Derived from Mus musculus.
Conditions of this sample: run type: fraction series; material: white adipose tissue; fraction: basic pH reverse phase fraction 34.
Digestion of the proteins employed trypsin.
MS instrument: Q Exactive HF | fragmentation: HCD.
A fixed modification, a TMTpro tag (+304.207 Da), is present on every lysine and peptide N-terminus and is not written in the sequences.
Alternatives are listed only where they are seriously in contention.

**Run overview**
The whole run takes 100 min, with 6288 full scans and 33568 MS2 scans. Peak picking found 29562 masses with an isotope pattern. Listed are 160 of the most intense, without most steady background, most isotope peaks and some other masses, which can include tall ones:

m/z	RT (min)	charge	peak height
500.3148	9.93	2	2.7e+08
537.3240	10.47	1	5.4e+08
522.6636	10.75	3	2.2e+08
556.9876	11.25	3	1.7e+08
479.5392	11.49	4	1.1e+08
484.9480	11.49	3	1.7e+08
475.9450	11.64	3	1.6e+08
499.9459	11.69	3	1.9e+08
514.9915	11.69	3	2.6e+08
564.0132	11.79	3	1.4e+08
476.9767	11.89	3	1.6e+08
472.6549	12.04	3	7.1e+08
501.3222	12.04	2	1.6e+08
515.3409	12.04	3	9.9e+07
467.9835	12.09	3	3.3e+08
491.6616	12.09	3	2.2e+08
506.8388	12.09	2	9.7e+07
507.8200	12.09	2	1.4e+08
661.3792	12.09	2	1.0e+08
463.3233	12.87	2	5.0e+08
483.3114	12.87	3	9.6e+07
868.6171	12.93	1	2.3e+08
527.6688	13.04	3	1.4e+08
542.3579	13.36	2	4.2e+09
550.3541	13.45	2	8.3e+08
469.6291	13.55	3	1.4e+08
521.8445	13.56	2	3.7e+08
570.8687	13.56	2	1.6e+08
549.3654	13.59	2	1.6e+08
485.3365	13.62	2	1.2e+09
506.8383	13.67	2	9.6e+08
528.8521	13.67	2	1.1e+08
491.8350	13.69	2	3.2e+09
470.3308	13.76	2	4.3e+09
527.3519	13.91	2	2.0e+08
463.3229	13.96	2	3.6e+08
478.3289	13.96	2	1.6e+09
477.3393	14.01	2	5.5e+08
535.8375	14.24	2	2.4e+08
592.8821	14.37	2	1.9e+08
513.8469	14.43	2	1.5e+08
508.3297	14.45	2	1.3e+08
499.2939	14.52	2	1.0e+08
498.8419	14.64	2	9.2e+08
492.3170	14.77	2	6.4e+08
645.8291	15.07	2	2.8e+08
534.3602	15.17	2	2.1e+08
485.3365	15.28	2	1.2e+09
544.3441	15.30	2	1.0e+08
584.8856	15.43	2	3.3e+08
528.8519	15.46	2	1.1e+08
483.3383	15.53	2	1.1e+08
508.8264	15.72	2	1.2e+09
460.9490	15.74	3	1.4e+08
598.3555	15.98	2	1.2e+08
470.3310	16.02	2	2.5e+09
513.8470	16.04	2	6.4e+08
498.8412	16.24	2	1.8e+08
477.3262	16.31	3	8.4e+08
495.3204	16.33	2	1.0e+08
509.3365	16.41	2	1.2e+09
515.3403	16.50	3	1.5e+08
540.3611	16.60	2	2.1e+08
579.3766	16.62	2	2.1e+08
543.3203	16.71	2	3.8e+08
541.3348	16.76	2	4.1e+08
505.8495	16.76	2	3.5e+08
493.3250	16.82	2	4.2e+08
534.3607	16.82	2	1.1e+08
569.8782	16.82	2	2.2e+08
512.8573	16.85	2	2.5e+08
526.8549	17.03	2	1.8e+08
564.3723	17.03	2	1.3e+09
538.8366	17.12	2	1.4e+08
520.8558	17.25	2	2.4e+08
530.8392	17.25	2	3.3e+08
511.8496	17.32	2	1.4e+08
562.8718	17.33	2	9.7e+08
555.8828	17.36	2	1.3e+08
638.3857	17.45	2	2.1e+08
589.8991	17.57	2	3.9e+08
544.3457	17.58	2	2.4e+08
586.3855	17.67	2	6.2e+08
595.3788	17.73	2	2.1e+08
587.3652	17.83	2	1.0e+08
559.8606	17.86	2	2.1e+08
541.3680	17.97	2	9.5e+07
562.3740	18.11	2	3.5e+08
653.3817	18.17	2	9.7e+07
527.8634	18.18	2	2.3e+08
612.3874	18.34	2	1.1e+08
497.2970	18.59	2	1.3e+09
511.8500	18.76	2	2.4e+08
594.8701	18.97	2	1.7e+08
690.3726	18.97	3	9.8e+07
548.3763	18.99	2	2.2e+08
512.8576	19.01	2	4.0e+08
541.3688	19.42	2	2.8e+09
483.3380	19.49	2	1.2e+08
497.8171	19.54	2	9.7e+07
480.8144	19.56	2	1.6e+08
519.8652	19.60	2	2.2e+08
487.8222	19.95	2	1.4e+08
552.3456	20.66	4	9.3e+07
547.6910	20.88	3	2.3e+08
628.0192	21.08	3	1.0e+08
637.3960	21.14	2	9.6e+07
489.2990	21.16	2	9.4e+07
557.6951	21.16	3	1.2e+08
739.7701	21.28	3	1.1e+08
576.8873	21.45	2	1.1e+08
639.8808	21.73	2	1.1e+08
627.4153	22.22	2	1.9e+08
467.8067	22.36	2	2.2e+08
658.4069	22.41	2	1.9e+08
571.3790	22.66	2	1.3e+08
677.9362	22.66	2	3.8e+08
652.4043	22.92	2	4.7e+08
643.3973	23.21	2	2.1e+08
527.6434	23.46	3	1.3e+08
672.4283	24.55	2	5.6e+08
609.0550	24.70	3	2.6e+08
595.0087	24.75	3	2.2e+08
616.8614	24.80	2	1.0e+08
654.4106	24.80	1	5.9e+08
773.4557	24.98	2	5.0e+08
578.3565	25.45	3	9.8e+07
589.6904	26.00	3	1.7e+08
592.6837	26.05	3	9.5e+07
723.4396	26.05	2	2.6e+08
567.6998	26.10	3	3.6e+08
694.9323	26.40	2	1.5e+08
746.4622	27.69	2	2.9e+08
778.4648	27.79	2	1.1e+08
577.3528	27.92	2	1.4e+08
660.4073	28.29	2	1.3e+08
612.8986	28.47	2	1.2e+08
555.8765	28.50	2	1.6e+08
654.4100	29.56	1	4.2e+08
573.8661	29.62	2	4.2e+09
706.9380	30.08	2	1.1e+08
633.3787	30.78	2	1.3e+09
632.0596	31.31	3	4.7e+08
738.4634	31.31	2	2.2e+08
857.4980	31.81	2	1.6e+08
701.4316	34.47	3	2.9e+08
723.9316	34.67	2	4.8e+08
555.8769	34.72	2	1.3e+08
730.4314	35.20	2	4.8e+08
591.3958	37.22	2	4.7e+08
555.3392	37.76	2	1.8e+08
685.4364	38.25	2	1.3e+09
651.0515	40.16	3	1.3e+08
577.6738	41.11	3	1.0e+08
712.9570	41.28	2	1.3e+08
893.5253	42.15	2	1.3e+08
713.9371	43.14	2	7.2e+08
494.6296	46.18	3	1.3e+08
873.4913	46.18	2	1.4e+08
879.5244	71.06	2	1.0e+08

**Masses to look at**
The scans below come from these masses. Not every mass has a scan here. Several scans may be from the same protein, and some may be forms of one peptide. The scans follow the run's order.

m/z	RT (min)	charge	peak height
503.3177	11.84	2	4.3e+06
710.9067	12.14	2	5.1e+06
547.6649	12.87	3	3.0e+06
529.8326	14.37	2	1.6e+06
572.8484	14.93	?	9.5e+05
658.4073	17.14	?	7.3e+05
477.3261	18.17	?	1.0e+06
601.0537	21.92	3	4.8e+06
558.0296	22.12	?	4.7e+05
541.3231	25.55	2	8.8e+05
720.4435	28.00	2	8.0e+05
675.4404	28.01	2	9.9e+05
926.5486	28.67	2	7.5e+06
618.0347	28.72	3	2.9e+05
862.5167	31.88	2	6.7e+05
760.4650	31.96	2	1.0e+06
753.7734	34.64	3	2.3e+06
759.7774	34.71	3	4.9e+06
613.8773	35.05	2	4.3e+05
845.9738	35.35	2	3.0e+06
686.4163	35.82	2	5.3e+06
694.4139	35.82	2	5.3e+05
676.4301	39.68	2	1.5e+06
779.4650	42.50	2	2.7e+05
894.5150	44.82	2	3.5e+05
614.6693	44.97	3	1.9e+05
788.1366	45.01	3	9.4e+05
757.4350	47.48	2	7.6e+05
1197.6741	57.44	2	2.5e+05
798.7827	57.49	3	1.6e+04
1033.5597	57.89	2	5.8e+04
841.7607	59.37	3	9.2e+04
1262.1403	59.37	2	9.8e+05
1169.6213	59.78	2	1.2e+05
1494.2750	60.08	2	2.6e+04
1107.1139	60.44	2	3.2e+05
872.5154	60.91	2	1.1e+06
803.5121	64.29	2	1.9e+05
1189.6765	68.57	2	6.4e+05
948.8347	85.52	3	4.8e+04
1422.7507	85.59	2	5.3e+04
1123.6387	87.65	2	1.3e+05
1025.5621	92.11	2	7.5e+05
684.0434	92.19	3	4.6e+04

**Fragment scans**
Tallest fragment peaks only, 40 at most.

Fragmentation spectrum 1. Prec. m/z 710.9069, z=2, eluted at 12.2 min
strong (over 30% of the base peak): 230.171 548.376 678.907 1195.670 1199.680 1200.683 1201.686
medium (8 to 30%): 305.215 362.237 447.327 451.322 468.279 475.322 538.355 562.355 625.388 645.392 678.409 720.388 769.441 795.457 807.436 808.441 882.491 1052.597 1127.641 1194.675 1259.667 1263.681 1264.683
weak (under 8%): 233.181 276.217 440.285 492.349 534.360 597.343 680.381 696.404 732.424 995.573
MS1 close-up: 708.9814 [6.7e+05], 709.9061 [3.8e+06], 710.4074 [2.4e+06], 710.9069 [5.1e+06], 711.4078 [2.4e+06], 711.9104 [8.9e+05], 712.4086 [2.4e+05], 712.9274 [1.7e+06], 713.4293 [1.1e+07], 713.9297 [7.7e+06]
Putative peptide: GISM(ox)SSSK
Estimated confidence: 99%
Assignments:
* 678.907 = precursor-CH4SO 2+
* 451.322 = y1
* 362.237 = b1
* 475.322 = b2
* 447.327 = a2
* 882.491 = y6-CH4SO
* 625.388 = y3
* 305.215 = whole tag
* 562.355 = b3
* 538.355 = y2
* 795.457 = y5-CH4SO
* 645.392 = b4-CH4SO
* 534.360 = a3
* 732.424 = b5-CH4SO
* 995.573 = y7-CH4SO

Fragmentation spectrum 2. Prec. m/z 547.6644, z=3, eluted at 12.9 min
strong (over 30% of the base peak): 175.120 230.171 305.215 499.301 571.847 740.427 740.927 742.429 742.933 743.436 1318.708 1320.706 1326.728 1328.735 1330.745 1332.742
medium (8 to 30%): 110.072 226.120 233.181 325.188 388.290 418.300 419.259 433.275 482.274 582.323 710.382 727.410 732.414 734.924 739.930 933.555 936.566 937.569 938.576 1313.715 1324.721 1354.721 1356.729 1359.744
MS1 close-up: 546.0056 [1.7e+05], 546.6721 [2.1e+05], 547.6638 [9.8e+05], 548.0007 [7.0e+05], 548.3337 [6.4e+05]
Putative peptide: GGYQKPQVR
Estimated confidence: 99%
Assignments:
* 175.120 = y1
* 305.215 = whole tag
* 499.301 = y4
* 571.847 = b5 2+
* 482.274 = y4-NH3
* 419.259 = b2
* 582.323 = b3
* 710.382 = b4

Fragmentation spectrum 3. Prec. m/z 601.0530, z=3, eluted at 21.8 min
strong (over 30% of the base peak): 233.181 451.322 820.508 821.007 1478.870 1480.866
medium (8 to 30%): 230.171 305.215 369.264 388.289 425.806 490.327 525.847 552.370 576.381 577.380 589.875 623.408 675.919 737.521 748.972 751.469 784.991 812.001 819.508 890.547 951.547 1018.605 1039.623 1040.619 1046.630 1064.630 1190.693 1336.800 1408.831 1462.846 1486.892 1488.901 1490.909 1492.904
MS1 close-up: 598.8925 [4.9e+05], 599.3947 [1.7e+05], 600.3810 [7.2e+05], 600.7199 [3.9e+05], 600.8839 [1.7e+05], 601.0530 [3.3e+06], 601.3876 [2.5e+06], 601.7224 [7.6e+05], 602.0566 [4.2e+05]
Putative peptide: KLEAQATK
Estimated confidence: 99%
Assignments:
* 451.322 = y1
* 552.370 = y2
* 305.215 = whole tag
* 623.408 = y3
* 589.875 = b5 2+
* 490.327 = b3 2+
* 1064.630 = y7
* 1046.630 = y7-H2O
* 951.547 = y6
* 525.847 = b4 2+
* 751.469 = y4
* 737.521 = b1
* 369.264 = b1 2+
* 675.919 = b7 2+
* 425.806 = b2 2+

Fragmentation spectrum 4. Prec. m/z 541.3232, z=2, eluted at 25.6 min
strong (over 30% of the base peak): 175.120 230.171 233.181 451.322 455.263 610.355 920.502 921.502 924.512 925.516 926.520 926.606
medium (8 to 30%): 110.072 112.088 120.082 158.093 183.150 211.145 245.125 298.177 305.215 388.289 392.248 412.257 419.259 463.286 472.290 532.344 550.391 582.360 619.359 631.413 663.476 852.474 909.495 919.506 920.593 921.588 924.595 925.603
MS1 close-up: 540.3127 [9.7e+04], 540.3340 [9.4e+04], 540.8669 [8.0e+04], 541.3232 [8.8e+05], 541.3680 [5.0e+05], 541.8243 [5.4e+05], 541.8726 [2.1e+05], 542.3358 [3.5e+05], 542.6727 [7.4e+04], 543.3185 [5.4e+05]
Putative peptide: SAFPLSR
Estimated confidence: 90%
Assignments:
* 610.355 = b3
* 175.120 = y1
* 455.263 = y4-NH3
* 463.286 = b2
* 305.215 = whole tag
* 472.290 = y4
* 158.093 = y1-NH3
* 298.177 = int PLS
* 120.082 = imm F
* 245.125 = y2-NH3
* 582.360 = a3
* 392.248 = b1
* 619.359 = y5
* 112.088 = imm R-NH3

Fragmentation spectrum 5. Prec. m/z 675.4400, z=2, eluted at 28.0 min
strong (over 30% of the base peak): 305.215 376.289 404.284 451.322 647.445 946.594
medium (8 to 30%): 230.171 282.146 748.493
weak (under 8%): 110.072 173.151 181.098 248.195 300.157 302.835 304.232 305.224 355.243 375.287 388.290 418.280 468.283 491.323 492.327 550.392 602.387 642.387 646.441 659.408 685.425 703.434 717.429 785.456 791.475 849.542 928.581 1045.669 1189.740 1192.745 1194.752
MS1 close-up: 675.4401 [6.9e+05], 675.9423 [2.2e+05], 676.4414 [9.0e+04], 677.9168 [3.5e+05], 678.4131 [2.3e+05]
Putative peptide: VPTTPVK
Estimated confidence: 99%
Assignments:
* 404.284 = b1
* 647.445 = y3
* 376.289 = a1
* 946.594 = y6
* 305.215 = whole tag
* 451.322 = y1
* 748.493 = y4
* 282.146 = int PTT-H2O
* 703.434 = b4
* 602.387 = b3
* 849.542 = y5
* 300.157 = int PTT
* 928.581 = y6-H2O
* 550.392 = y2
* 685.425 = b4-H2O

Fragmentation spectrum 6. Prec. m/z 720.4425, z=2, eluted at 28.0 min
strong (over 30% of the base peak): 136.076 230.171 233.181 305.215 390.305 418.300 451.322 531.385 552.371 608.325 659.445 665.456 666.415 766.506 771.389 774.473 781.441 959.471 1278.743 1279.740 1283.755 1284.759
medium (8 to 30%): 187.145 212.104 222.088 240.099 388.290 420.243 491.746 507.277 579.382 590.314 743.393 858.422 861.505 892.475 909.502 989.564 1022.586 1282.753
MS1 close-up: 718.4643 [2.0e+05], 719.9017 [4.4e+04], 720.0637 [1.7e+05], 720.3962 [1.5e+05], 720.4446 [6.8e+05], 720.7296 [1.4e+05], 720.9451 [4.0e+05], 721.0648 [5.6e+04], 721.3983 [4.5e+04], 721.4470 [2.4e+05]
Putative peptide: LLQDSQK
Estimated confidence: 99%
Assignments:
* 451.322 = y1
* 418.300 = b1
* 666.415 = y3
* 774.473 = b4
* 305.215 = whole tag
* 531.385 = b2
* 781.441 = y4
* 390.305 = a1
* 659.445 = b3
* 1022.586 = y6
* 909.502 = y5
* 892.475 = y5-NH3
* 579.382 = y2
* 861.505 = b5
* 989.564 = b6

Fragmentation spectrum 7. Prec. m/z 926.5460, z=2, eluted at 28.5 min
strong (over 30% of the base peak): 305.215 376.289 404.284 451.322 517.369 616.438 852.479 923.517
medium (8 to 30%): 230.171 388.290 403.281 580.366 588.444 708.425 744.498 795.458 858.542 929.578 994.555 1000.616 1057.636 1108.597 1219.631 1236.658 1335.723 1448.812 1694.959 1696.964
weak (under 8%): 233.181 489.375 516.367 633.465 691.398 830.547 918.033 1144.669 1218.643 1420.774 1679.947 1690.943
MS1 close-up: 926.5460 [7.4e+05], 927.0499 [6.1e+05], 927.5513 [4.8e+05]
Putative peptide: VLVQNAAGSQEK
Estimated confidence: 99%
Assignments:
* 404.284 = b1
* 517.369 = b2
* 616.438 = b3
* 852.479 = y5
* 451.322 = y1
* 923.517 = y6
* 376.289 = a1
* 305.215 = whole tag
* 744.498 = b4
* 858.542 = b5
* 929.578 = b6
* 994.555 = y7
* 580.366 = y2
* 1000.616 = b7
* 1108.597 = y8
* 795.458 = y4
* 708.425 = y3
* 1236.658 = y9
* 1448.812 = y11
* 588.444 = a3
* 1219.631 = y9-NH3
* 1057.636 = b8
* 1335.723 = y10
* 489.375 = a2
* 1218.643 = y9-H2O
* 691.398 = y3-NH3
* 918.033 = precursor-NH3 2+
* 830.547 = a5
* 1144.669 = b9

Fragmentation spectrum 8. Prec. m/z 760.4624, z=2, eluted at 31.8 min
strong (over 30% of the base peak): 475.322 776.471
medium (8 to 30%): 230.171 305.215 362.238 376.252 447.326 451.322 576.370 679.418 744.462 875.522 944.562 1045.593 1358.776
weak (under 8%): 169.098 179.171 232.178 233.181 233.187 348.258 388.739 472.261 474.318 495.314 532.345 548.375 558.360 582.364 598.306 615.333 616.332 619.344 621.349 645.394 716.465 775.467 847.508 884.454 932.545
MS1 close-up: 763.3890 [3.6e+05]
Putative peptide: AVTPAPPMK
Estimated confidence: 90%
Assignments:
* 776.471 = y4
* 475.322 = b2
* 576.370 = b3
* 376.252 = b1
* 679.418 = y3
* 744.462 = b5
* 451.322 = y1
* 944.562 = y6
* 305.215 = whole tag
* 447.326 = a2
* 716.465 = a5
* 348.258 = a1
* 388.739 = y4 2+
* 558.360 = b3-H2O
* 582.364 = y2
* 548.375 = a3
* 847.508 = y5
* 169.098 = int PA

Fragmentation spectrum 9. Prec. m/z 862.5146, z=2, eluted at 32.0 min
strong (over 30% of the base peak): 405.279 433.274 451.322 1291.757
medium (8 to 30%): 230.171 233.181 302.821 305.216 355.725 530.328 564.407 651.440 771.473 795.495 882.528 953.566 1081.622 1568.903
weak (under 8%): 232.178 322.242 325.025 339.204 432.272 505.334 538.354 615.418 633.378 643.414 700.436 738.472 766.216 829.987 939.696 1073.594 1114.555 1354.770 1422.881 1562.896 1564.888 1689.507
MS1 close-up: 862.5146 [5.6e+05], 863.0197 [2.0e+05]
Putative peptide: QPLGAASGSSLK
Estimated confidence: 90%
Assignments:
* 433.274 = b1
* 1291.757 = y11
* 451.322 = y1
* 405.279 = a1
* 1081.622 = y9
* 882.528 = y6
* 953.566 = y7
* 795.495 = y5
* 305.216 = whole tag
* 564.407 = y2
* 530.328 = b2
* 651.440 = y3
* 771.473 = b5
* 700.436 = b4
* 643.414 = b3
* 738.472 = y4
* 615.418 = a3
* 1073.594 = b9
* 339.204 = int PLGA

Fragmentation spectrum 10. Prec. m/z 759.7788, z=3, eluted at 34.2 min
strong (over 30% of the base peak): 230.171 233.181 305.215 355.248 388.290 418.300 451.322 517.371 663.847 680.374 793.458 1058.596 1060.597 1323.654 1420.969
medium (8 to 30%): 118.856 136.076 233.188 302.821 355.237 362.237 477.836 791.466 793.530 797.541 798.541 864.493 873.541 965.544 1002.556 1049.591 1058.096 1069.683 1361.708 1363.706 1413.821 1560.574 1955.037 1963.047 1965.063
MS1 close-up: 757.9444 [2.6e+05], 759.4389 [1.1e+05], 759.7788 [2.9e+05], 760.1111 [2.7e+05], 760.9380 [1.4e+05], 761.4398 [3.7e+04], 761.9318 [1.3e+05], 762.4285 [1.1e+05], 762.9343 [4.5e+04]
Putative peptide: GFGNIATNEDAKK
Estimated confidence: 99%
Assignments:
* 451.322 = y1
* 680.374 = b4
* 305.215 = whole tag
* 793.458 = b5
* 1323.654 = b10
* 864.493 = b6
* 362.237 = b1
* 1413.821 = y7
* 477.836 = y3 2+
* 965.544 = b7
* 1069.683 = y4

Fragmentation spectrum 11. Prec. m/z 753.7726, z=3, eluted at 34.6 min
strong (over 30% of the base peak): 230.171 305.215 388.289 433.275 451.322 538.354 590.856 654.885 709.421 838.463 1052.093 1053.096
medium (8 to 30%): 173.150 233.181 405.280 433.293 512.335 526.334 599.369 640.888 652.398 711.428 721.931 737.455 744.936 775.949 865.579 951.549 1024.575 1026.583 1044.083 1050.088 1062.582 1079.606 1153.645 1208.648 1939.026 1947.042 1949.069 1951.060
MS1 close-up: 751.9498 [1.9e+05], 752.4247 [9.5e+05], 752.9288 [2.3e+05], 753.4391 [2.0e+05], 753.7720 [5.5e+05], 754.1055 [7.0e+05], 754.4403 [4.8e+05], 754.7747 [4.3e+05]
Putative peptide: QKWEQIEGNSK
Estimated confidence: 99%
Assignments:
* 654.885 = b5 2+
* 709.421 = y4
* 838.463 = y5
* 305.215 = whole tag
* 590.856 = b4 2+
* 433.275 = b1
* 538.354 = y2
* 451.322 = y1
* 951.549 = y6
* 711.428 = b6 2+
* 433.293 = b2 2+
* 526.334 = b3 2+
* 652.398 = y3
* 1208.648 = y8
* 405.280 = a1
* 1062.582 = y7-NH3
* 865.579 = b2
* 1079.606 = y7
* 775.949 = b7 2+

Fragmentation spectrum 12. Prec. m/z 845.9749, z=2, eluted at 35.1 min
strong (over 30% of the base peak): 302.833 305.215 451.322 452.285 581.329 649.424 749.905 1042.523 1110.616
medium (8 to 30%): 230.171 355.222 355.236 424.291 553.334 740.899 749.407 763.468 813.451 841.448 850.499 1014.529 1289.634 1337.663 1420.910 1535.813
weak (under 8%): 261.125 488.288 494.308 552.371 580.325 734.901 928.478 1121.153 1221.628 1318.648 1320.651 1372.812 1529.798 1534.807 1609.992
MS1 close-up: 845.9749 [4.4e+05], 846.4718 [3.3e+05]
Putative peptide: FEPYSNPTK
Estimated confidence: 99%
Assignments:
* 649.424 = y3
* 581.329 = b2
* 452.285 = b1
* 1042.523 = b6
* 451.322 = y1
* 305.215 = whole tag
* 1110.616 = y7
* 553.334 = a2
* 850.499 = y5
* 813.451 = a4
* 424.291 = a1
* 763.468 = y4
* 1014.529 = a6
* 841.448 = b4
* 928.478 = b5
* 552.371 = y2
* 261.125 = int PY

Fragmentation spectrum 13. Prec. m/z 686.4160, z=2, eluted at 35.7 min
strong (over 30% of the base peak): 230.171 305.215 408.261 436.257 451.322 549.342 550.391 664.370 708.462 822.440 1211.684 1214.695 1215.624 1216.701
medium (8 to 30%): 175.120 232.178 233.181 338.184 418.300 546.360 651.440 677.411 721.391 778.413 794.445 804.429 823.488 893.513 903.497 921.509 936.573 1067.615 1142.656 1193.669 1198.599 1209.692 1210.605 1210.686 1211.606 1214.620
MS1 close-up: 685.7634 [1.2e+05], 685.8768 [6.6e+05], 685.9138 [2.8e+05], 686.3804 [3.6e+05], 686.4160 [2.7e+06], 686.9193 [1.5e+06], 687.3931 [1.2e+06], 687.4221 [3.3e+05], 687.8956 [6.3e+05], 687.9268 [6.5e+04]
Putative peptide: MLDGTVK
Estimated confidence: 99%
Assignments:
* 664.370 = b3
* 451.322 = y1
* 436.257 = b1
* 708.462 = y4
* 822.440 = b5
* 305.215 = whole tag
* 550.391 = y2
* 408.261 = a1
* 549.342 = b2
* 823.488 = y5
* 936.573 = y6
* 921.509 = b6
* 721.391 = b4
* 794.445 = a5
* 903.497 = b6-H2O
* 651.440 = y3
* 804.429 = b5-H2O
* 893.513 = a6
* 677.411 = precursor-H2O 2+

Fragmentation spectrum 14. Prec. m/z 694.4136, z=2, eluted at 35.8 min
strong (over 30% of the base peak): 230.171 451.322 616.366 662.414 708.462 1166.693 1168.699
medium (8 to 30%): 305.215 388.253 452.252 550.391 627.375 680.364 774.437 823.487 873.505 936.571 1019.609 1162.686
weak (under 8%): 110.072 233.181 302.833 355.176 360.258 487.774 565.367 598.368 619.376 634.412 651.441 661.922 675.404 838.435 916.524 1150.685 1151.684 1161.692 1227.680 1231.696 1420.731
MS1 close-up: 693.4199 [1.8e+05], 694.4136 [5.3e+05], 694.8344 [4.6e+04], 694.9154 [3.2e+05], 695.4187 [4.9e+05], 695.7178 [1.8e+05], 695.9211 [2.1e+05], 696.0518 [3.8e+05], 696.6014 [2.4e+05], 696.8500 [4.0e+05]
Relative to scan 13, the neutral mass is about 16.00 Da heavier. Recurring here: that scan's y1, y2, y3, y4, y5 and y6. Moved by the same mass: scan 13's b1 to 452.252, b3 to 680.364, b5 to 838.435.
Putative peptide: M(ox)LDGTVK
Estimated confidence: 99%
Assignments:
* 662.414 = precursor-CH4SO 2+
* 451.322 = y1
* 708.462 = y4
* 616.366 = b3-CH4SO
* 305.215 = whole tag
* 550.391 = y2
* 774.437 = b5-CH4SO
* 873.505 = b6-CH4SO
* 823.487 = y5
* 936.571 = y6
* 452.252 = b1
* 680.364 = b3
* 634.412 = y3-NH3
* 838.435 = b5
* 651.441 = y3

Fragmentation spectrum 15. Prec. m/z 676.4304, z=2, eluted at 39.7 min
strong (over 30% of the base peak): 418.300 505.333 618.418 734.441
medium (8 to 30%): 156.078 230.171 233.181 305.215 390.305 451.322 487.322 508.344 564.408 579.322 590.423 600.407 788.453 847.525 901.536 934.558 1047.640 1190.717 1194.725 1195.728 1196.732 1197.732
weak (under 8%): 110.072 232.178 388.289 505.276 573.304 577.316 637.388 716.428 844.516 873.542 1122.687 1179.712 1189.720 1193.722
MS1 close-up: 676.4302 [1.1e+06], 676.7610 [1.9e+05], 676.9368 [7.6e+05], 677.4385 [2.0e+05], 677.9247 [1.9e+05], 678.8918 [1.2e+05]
Putative peptide: LSIPEGK
Estimated confidence: 50%
Also possible: LSLPEGK, 50%
These differ only by I and L, which have the same mass.
Assignments, taking the likeliest candidate:
* 734.441 = y4
* 505.333 = b2
* 418.300 = b1
* 618.418 = b3
* 451.322 = y1
* 305.215 = whole tag
* 508.344 = y2
* 600.407 = b3-H2O
* 590.423 = a3
* 487.322 = b2-H2O
* 390.305 = a1
* 934.558 = y6
* 901.536 = b6
* 847.525 = y5
* 637.388 = y3
* 873.542 = a6
* 844.516 = b5
* 716.428 = y4-H2O

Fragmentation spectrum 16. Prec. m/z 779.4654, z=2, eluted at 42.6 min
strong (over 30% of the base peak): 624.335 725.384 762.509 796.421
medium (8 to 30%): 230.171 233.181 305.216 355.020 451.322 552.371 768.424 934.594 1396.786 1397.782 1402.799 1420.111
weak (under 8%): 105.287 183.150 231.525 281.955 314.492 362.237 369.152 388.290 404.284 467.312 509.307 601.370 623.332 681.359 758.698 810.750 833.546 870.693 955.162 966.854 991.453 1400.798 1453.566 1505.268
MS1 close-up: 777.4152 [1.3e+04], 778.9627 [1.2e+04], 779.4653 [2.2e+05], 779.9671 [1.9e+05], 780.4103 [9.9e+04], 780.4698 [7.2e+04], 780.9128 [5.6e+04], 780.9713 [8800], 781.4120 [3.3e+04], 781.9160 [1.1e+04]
Putative peptide: GFDTAPLTK
Estimated confidence: 99%
Assignments:
* 762.509 = y4
* 796.421 = b5
* 624.335 = b3
* 725.384 = b4
* 768.424 = a5
* 305.216 = whole tag
* 451.322 = y1
* 934.594 = y6
* 552.371 = y2
* 833.546 = y5
* 509.307 = b2
* 362.237 = b1

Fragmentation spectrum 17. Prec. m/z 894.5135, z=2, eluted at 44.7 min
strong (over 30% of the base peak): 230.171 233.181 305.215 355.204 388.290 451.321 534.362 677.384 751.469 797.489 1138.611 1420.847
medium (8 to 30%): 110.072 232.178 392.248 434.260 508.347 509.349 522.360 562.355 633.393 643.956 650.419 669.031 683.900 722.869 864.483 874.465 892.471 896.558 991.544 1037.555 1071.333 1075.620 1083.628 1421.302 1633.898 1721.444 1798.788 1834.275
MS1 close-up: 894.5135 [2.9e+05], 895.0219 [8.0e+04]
Putative peptide: SGIDNTVFQAK
Estimated confidence: 99%
Assignments:
* 451.321 = y1
* 677.384 = b4
* 305.215 = whole tag
* 797.489 = y4
* 1138.611 = b8
* 534.362 = a3
* 991.544 = b7
* 892.471 = b6
* 896.558 = y5
* 392.248 = b1
* 522.360 = y2
* 633.393 = y3-NH3
* 650.419 = y3
* 864.483 = a6
* 874.465 = b6-H2O
* 562.355 = b3

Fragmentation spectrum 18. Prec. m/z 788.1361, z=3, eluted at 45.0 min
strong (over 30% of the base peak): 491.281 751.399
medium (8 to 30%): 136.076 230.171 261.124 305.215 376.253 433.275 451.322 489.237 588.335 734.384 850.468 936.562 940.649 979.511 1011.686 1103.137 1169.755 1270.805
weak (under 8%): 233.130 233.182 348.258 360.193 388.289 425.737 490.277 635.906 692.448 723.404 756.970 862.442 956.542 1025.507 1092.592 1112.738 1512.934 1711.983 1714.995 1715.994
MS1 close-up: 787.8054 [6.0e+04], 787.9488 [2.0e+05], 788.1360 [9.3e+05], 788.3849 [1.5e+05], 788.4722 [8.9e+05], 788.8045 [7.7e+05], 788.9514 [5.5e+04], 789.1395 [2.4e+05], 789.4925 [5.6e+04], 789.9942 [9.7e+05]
Putative peptide: ADPYVEITGTAGKK
Estimated confidence: 99%
Assignments:
* 491.281 = b2
* 751.399 = b4
* 979.511 = b6
* 451.322 = y1
* 850.468 = b5
* 1270.805 = y7
* 376.253 = b1
* 940.649 = y3
* 936.562 = y12 2+
* 1169.755 = y6
* 136.076 = imm Y
* 305.215 = whole tag
* 261.124 = int PY
* 588.335 = b3
* 489.237 = int PYVE
* 1011.686 = y4
* 1092.592 = b7
* 360.193 = int PYV
* 233.130 = int PY-CO
* 723.404 = a4
* 635.906 = y7 2+
* 348.258 = a1
* 1512.934 = y9
* 1112.738 = y5
* 956.542 = b13 2+
* 692.448 = y8 2+
* 756.970 = y9 2+

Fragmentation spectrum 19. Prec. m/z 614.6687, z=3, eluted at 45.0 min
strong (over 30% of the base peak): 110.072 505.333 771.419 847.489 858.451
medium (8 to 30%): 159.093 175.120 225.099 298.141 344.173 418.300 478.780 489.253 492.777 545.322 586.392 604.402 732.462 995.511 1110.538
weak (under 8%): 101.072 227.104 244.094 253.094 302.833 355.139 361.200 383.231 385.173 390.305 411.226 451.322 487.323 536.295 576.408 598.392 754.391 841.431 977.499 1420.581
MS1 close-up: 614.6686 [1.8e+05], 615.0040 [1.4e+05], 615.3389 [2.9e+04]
Putative peptide: LSVQDHSPEALWR
Estimated confidence: 99%
Assignments:
* 110.072 = imm H
* 771.419 = y6
* 847.489 = b5
* 858.451 = y7
* 505.333 = b2
* 604.402 = b3
* 545.322 = y4
* 175.120 = y1
* 995.511 = y8
* 298.141 = int PEA
* 225.099 = int HS
* 732.462 = b4
* 418.300 = b1
* 492.777 = b6 2+
* 159.093 = imm W
* 344.173 = y2-NH3
* 489.253 = y8-H2O 2+
* 1110.538 = y9
* 586.392 = b3-H2O
* 487.323 = b2-H2O
* 253.094 = int DH
* 536.295 = b7 2+
* 576.408 = a3
* 361.200 = y2
* 411.226 = int PEAL
* 754.391 = y6-NH3
* 244.094 = int QD
* 390.305 = a1
* 977.499 = y8-H2O
* 101.072 = imm Q
* 227.104 = int PE
* 385.173 = int SPEA
* 841.431 = y7-NH3

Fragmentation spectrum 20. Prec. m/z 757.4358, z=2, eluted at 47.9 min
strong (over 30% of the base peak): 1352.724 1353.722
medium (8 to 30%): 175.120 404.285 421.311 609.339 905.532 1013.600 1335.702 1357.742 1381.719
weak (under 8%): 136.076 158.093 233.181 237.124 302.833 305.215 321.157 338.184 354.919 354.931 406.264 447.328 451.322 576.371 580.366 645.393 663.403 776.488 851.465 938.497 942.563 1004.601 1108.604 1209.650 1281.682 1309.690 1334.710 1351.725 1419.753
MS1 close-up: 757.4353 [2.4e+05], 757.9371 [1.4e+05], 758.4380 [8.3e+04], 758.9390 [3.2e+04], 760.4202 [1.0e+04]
Putative peptide: TGLSLEVATYR
Estimated confidence: 99%
Assignments:
* 905.532 = b6
* 175.120 = y1
* 609.339 = y5
* 663.403 = b4
* 1108.604 = y10
* 576.371 = b3
* 305.215 = whole tag
* 158.093 = y1-NH3
* 776.488 = b5
* 1004.601 = b7
* 938.497 = y8
* 851.465 = y7
* 338.184 = y2
* 321.157 = y2-NH3
* 645.393 = b4-H2O
* 136.076 = imm Y
* 406.264 = b1

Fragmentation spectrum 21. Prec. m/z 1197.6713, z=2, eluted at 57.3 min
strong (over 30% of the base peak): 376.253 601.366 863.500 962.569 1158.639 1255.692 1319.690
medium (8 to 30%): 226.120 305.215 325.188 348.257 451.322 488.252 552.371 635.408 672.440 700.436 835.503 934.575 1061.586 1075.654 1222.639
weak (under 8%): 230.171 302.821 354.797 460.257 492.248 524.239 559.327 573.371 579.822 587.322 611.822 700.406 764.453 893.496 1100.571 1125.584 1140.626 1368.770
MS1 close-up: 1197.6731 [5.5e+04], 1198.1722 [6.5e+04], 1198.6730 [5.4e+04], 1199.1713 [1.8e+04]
Putative peptide: APQVYVLPPPAEEM(ox)TK
Estimated confidence: 99%
Assignments:
* 376.253 = b1
* 1255.692 = y9-CH4SO
* 863.500 = b5
* 962.569 = b6
* 1158.639 = y8-CH4SO
* 1319.690 = y9
* 601.366 = b3
* 700.436 = b4
* 1075.654 = b7
* 451.322 = y1
* 1061.586 = y7-CH4SO
* 226.120 = int PQ
* 348.257 = a1
* 325.188 = int PQV
* 488.252 = int PQVY
* 672.440 = a4
* 305.215 = whole tag
* 552.371 = y2
* 1222.639 = y8
* 835.503 = a5
* 635.408 = y3-CH4SO
* 934.575 = a6
* 587.322 = int PQVYV
* 764.453 = y4-CH4SO
* 1125.584 = y7
* 573.371 = a3
* 1368.770 = y10-CH4SO
* 893.496 = y5-CH4SO
* 492.248 = int PPPAE
* 579.822 = y8-CH4SO 2+
* 700.406 = int PQVYVL
* 524.239 = int PPAEE
* 611.822 = y8 2+

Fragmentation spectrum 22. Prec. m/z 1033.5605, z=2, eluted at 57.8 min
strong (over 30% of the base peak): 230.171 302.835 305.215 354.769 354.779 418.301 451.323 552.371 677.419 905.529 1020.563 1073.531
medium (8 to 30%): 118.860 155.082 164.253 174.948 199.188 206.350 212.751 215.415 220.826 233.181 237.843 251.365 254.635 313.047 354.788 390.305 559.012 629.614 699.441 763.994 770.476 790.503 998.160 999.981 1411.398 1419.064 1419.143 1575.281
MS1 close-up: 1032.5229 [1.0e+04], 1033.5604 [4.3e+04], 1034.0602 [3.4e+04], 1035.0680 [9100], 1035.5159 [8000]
Putative peptide: ISTAIDDM(ox)EAFTK
Estimated confidence: 99%
Assignments:
* 418.301 = b1
* 451.323 = y1
* 305.215 = whole tag
* 552.371 = y2
* 677.419 = b4
* 905.529 = b6
* 1020.563 = b7
* 699.441 = y3
* 390.305 = a1
* 790.503 = b5
* 770.476 = y4

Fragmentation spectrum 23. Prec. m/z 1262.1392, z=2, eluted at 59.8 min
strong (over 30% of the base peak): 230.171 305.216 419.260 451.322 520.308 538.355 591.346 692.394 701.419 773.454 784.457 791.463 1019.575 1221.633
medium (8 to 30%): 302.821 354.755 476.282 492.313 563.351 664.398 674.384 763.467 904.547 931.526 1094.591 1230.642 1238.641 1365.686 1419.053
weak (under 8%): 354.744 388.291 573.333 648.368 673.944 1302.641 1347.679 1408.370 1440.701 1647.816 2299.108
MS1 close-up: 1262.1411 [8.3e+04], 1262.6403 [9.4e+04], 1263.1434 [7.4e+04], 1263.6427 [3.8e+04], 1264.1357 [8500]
Putative peptide: NTATVLDSDGSYFM(ox)YSK
Estimated confidence: 99%
Assignments:
* 692.394 = b4
* 791.463 = b5
* 1019.575 = b7
* 451.322 = y1
* 419.260 = b1
* 520.308 = b2
* 784.457 = y4-CH4SO
* 538.355 = y2
* 591.346 = b3
* 701.419 = y3
* 305.216 = whole tag
* 773.454 = b5-H2O
* 1221.633 = b9
* 931.526 = y5-CH4SO
* 1238.641 = y8-CH4SO
* 904.547 = b6
* 674.384 = b4-H2O
* 763.467 = a5
* 563.351 = a3
* 492.313 = a2
* 664.398 = a4
* 1365.686 = b11
* 1094.591 = y6-CH4SO
* 1302.641 = y8
* 1440.701 = y10-CH4SO
* 1347.679 = b11-H2O
* 573.333 = b3-H2O

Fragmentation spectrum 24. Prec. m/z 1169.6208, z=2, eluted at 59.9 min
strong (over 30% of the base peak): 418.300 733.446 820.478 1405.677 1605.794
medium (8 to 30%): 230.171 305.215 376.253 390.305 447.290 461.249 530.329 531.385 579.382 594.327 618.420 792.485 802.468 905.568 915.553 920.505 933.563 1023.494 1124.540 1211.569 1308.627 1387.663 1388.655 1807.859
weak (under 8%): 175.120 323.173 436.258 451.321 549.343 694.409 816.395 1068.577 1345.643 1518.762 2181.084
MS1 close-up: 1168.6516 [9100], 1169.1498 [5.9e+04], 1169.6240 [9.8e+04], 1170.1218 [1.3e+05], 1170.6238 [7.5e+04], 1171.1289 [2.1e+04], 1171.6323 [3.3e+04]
Putative peptide: LLSDSLPPSTGTFQEAQSR
Estimated confidence: 99%
Assignments:
* 1405.677 = y13
* 820.478 = b5
* 418.300 = b1
* 733.446 = b4
* 1605.794 = y15
* 933.563 = b6
* 531.385 = b2
* 305.215 = whole tag
* 905.568 = a6
* 802.468 = b5-H2O
* 461.249 = y4
* 390.305 = a1
* 1308.627 = y12
* 915.553 = b6-H2O
* 1388.655 = y13-NH3
* 792.485 = a5
* 1387.663 = y13-H2O
* 1124.540 = y10
* 1211.569 = y11
* 1807.859 = y17
* 618.420 = b3
* 1023.494 = y9
* 175.120 = y1
* 1518.762 = y14

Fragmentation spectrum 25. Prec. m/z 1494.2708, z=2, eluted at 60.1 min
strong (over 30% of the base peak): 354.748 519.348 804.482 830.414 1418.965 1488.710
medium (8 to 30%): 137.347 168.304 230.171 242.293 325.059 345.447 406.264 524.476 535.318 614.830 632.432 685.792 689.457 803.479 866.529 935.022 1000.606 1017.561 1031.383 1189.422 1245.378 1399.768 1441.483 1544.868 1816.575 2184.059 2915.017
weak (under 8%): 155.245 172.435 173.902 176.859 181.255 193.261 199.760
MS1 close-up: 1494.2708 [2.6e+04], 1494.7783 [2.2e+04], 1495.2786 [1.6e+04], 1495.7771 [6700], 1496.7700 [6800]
Putative peptide: TLLGDPVPSLSDPASTSSQPGSQSQAR
Estimated confidence: 90%
Assignments:
* 804.482 = b5
* 1488.710 = y15
* 830.414 = y8
* 519.348 = b2
* 632.432 = b3
* 1000.606 = b7
* 2184.059 = y22
* 689.457 = b4
* 406.264 = b1

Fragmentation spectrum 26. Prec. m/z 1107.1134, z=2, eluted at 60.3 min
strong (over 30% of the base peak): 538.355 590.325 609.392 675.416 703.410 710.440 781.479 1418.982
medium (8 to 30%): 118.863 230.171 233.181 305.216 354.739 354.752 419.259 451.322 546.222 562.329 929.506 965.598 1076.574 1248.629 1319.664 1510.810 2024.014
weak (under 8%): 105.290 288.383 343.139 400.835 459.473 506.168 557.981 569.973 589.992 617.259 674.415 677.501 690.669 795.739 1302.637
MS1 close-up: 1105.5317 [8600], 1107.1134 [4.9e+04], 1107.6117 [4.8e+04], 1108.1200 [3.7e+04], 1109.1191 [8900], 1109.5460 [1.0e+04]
Putative peptide: NGNLPEFGDAIATASK
Estimated confidence: 99%
Assignments:
* 590.325 = b3
* 703.410 = b4
* 675.416 = a4
* 538.355 = y2
* 781.479 = y5
* 710.440 = y4
* 609.392 = y3
* 1510.810 = y12
* 419.259 = b1
* 929.506 = b6
* 546.222 = int PEFGD
* 451.322 = y1
* 305.216 = whole tag
* 1319.664 = b10
* 1248.629 = b9
* 562.329 = a3
* 965.598 = y7
* 1076.574 = b7
* 1302.637 = b10-NH3
* 617.259 = int PEFGDA

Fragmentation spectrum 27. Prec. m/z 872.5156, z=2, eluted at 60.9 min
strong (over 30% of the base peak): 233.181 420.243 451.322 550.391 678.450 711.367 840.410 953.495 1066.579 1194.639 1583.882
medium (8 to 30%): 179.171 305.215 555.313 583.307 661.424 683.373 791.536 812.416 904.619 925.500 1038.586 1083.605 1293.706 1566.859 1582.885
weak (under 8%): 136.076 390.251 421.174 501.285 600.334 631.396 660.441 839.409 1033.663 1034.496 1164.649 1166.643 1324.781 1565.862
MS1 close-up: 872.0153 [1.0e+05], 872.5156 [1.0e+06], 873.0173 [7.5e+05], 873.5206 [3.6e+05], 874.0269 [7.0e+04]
Putative peptide: DYQELLQVK
Estimated confidence: 99%
Assignments:
* 840.410 = b4
* 953.495 = b5
* 451.322 = y1
* 1066.579 = b6
* 420.243 = b1
* 711.367 = b3
* 1194.639 = b7
* 550.391 = y2
* 678.450 = y3
* 791.536 = y4
* 583.307 = b2
* 305.215 = whole tag
* 925.500 = a5
* 812.416 = a4
* 661.424 = y3-NH3
* 904.619 = y5
* 1293.706 = b8
* 683.373 = a3
* 555.313 = a2
* 1038.586 = a6
* 1324.781 = y8
* 1033.663 = y6
* 1166.643 = a7
* 660.441 = y3-H2O
* 136.076 = imm Y
* 421.174 = int YQE

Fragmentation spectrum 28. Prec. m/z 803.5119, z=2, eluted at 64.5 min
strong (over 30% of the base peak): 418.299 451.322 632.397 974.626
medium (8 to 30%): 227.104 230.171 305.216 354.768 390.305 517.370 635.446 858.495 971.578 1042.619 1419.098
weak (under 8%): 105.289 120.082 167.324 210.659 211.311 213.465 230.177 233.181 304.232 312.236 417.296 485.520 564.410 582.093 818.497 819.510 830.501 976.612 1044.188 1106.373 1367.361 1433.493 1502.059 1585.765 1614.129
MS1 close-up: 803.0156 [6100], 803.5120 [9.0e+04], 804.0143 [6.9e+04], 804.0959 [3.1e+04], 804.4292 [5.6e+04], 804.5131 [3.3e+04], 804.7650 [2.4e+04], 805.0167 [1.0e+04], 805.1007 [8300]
Putative peptide: IVDPEIALK
Estimated confidence: 99%
Assignments:
* 632.397 = b3
* 974.626 = y6
* 418.299 = b1
* 451.322 = y1
* 517.370 = b2
* 390.305 = a1
* 635.446 = y3
* 305.216 = whole tag
* 858.495 = b5
* 1042.619 = b7
* 971.578 = b6
* 227.104 = int PE
* 564.410 = y2
* 830.501 = a5

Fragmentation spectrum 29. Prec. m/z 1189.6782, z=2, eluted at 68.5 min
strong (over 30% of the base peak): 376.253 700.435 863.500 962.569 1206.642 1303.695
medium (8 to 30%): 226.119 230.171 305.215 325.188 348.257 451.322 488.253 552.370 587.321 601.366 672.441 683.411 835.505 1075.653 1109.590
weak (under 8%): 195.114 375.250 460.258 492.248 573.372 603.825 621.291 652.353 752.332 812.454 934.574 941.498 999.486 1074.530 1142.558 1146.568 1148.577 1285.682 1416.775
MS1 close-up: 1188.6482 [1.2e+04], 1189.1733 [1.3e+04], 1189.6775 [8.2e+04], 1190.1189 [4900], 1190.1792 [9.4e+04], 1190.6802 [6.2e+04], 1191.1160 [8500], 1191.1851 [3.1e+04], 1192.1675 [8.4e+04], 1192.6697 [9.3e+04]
Against scan 21, the neutral mass is about 15.99 Da lighter. The peaks in common include scan 21's b1, b3, b4, b5, b6, b7, y1 and y2. Moved by the same mass, divided by the ion's charge: that scan's y7 to 1109.590, y8 to 1206.642, y8 2+ to 603.825, y9 to 1303.695.
Putative peptide: APQVYVLPPPAEEMTK
Estimated confidence: 99%
Assignments:
* 376.253 = b1
* 1303.695 = y9
* 1206.642 = y8
* 863.500 = b5
* 962.569 = b6
* 700.435 = b4
* 601.366 = b3
* 1109.590 = y7
* 348.257 = a1
* 1075.653 = b7
* 325.188 = int PQV
* 226.119 = int PQ
* 552.370 = y2
* 305.215 = whole tag
* 451.322 = y1
* 488.253 = int PQVY
* 672.441 = a4
* 683.411 = y3
* 587.321 = int PQVYV
* 835.505 = a5
* 812.454 = y4
* 603.825 = y8 2+
* 934.574 = a6
* 1416.775 = y10
* 621.291 = int PPPAEE
* 941.498 = y5
* 652.353 = y9 2+
* 573.372 = a3
* 1285.682 = y9-H2O
* 492.248 = int PPPAE
* 195.114 = int PP

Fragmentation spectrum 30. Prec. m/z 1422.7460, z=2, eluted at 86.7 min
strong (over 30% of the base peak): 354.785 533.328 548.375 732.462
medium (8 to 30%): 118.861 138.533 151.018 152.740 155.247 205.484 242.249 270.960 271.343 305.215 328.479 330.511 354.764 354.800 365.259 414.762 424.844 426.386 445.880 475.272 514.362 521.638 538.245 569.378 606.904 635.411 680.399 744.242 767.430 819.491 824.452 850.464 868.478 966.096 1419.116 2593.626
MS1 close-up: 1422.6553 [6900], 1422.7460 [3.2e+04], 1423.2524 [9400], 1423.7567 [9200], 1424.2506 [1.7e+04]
Putative peptide: IDFSTPFQVEEVDDVSPSPK
Estimated confidence: 90%
Assignments:
* 548.375 = y2
* 732.462 = y4
* 533.328 = b2
* 868.478 = b5
* 850.464 = b5-H2O
* 635.411 = y3
* 819.491 = y5
* 767.430 = b4
* 305.215 = whole tag
* 680.399 = b3

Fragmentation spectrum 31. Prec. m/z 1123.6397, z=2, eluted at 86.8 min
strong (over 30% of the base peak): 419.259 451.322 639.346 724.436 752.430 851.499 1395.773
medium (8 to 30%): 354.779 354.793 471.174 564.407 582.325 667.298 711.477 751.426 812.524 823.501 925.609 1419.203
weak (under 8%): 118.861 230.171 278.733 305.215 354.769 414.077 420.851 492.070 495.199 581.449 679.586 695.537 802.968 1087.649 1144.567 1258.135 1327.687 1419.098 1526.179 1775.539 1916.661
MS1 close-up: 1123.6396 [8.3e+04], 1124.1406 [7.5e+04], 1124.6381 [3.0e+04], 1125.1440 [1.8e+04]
Putative peptide: NYGLVPEEDITFIK
Estimated confidence: 99%
Assignments:
* 752.430 = b4
* 851.499 = b5
* 451.322 = y1
* 639.346 = b3
* 419.259 = b1
* 724.436 = a4
* 1395.773 = y9
* 471.174 = int PEED
* 564.407 = y2
* 711.477 = y3
* 812.524 = y4
* 823.501 = a5
* 925.609 = y5
* 582.325 = b2
* 305.215 = whole tag

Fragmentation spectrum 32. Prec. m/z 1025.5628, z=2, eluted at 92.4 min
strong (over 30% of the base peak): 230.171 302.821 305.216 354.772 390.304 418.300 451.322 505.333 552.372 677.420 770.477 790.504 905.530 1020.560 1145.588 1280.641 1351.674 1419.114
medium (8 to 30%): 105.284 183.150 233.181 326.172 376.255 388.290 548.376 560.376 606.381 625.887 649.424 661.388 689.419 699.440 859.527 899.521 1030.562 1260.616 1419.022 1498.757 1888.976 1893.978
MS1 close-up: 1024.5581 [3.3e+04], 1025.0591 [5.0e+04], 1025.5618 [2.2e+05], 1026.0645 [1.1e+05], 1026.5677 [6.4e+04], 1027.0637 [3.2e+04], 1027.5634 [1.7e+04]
Against scan 22, the neutral mass is about 16.00 Da lighter. Recurring here: that scan's b4, b5, b6, b7, y1, y2, y3 and y4.
Putative peptide: ISTAIDDMEAFTK
Estimated confidence: 99%
Assignments:
* 418.300 = b1
* 677.420 = b4
* 451.322 = y1
* 1020.560 = b7
* 552.372 = y2
* 390.304 = a1
* 305.216 = whole tag
* 770.477 = y4
* 505.333 = b2
* 1351.674 = b10
* 1145.588 = y7
* 1280.641 = b9
* 790.504 = b5
* 905.530 = b6
* 699.440 = y3
* 606.381 = b3
* 1498.757 = b11
* 899.521 = y5
* 1030.562 = y6
* 1260.616 = y8
* 649.424 = a4

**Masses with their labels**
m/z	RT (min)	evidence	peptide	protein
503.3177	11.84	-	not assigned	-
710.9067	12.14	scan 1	GISM(ox)SSSK	Tln1
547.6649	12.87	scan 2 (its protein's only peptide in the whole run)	GGYQKPQVR	Dnajc25 (rests on one peptide)
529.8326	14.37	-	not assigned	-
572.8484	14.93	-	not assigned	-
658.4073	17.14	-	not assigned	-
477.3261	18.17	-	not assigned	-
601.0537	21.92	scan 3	KLEAQATK	Synm
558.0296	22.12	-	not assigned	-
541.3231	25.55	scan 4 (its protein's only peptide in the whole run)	SAFPLSR	Nkiras2 (rests on one peptide)
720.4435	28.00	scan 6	LLQDSQK	Myo18a
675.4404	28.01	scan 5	VPTTPVK	Tbc1d22a
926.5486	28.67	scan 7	VLVQNAAGSQEK	Tln1
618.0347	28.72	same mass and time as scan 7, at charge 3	VLVQNAAGSQEK	Tln1
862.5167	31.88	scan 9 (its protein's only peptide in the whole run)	QPLGAASGSSLK	Ncoa5 (rests on one peptide)
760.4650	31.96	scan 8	AVTPAPPMK	Ndufa7
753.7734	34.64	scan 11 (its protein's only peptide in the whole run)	QKWEQIEGNSK	Galnt2 (rests on one peptide)
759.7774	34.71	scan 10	GFGNIATNEDAKK	Fgb
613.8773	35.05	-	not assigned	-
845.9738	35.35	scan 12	FEPYSNPTK	Hnrnpm
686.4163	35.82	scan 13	MLDGTVK	Tln1
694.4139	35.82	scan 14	M(ox)LDGTVK	Tln1
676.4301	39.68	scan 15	LSIPEGK (I or L uncertain)	Myo18a (or a close relative)
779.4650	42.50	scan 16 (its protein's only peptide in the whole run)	GFDTAPLTK	Arhgef6 (rests on one peptide)
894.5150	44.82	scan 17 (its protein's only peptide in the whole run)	SGIDNTVFQAK	Nup153 (rests on one peptide)
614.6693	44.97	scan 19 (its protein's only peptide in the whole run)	LSVQDHSPEALWR	Dst (rests on one peptide)
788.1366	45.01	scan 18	ADPYVEITGTAGKK	Samhd1
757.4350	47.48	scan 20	TGLSLEVATYR	Synm
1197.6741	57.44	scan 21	APQVYVLPPPAEEM(ox)TK	Ig gamma-2A chain C region secreted form (P01864)
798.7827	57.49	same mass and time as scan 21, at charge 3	APQVYVLPPPAEEM(ox)TK	Ig gamma-2A chain C region secreted form (P01864)
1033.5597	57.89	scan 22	ISTAIDDM(ox)EAFTK	Samhd1
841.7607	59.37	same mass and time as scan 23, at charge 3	NTATVLDSDGSYFM(ox)YSK	Ig gamma-2A chain C region secreted form (P01864)
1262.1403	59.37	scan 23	NTATVLDSDGSYFM(ox)YSK	Ig gamma-2A chain C region secreted form (P01864)
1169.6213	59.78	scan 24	LLSDSLPPSTGTFQEAQSR	Tln1
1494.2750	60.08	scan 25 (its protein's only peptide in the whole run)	TLLGDPVPSLSDPASTSSQPGSQSQAR	Agfg2 (rests on one peptide)
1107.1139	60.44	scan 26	NGNLPEFGDAIATASK	Tln1
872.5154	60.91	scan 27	DYQELLQVK	Synm
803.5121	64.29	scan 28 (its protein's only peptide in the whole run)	IVDPEIALK	Cstf2 (rests on one peptide)
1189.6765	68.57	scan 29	APQVYVLPPPAEEMTK	Ig gamma-2A chain C region secreted form (P01864)
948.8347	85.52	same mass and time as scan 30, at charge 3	IDFSTPFQVEEVDDVSPSPK	Synm
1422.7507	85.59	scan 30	IDFSTPFQVEEVDDVSPSPK	Synm
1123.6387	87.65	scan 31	NYGLVPEEDITFIK	Samhd1
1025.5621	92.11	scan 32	ISTAIDDMEAFTK	Samhd1
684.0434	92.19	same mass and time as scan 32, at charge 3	ISTAIDDMEAFTK	Samhd1

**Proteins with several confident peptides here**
- Scans 1, 7, 13, 14, 24 and 26: 5 peptides of Talin-1 (Tln1, P26039). These scans cover residues 92-98, 1223-1241, 1307-1314, 1416-1431 and 2032-2043 of its 2541 residues.
- Scans 3, 20, 27 and 30: 4 peptides of Synemin (Synm, Q70IV5). These scans cover residues 293-312, 500-507 and 763-782 of its 1561 residues.
- Scans 6 and 15: 2 peptides of Unconventional myosin-XVIIIa (Myo18a, Q9JMH9). These scans cover residues 371-377 and 957-963 of its 2050 residues. 1 of the peptides could also come from a close relative.
- Scans 18, 22, 31 and 32: 3 peptides of Deoxynucleoside triphosphate triphosphohydrolase SAMHD1 (Samhd1, Q60710). These scans cover residues 288-301, 436-449 and 452-464 of its 658 residues.
- Scans 21, 23 and 29: 2 peptides of Ig gamma-2A chain C region secreted form (P01864). These scans cover residues 233-248 and 281-297 of its 335 residues.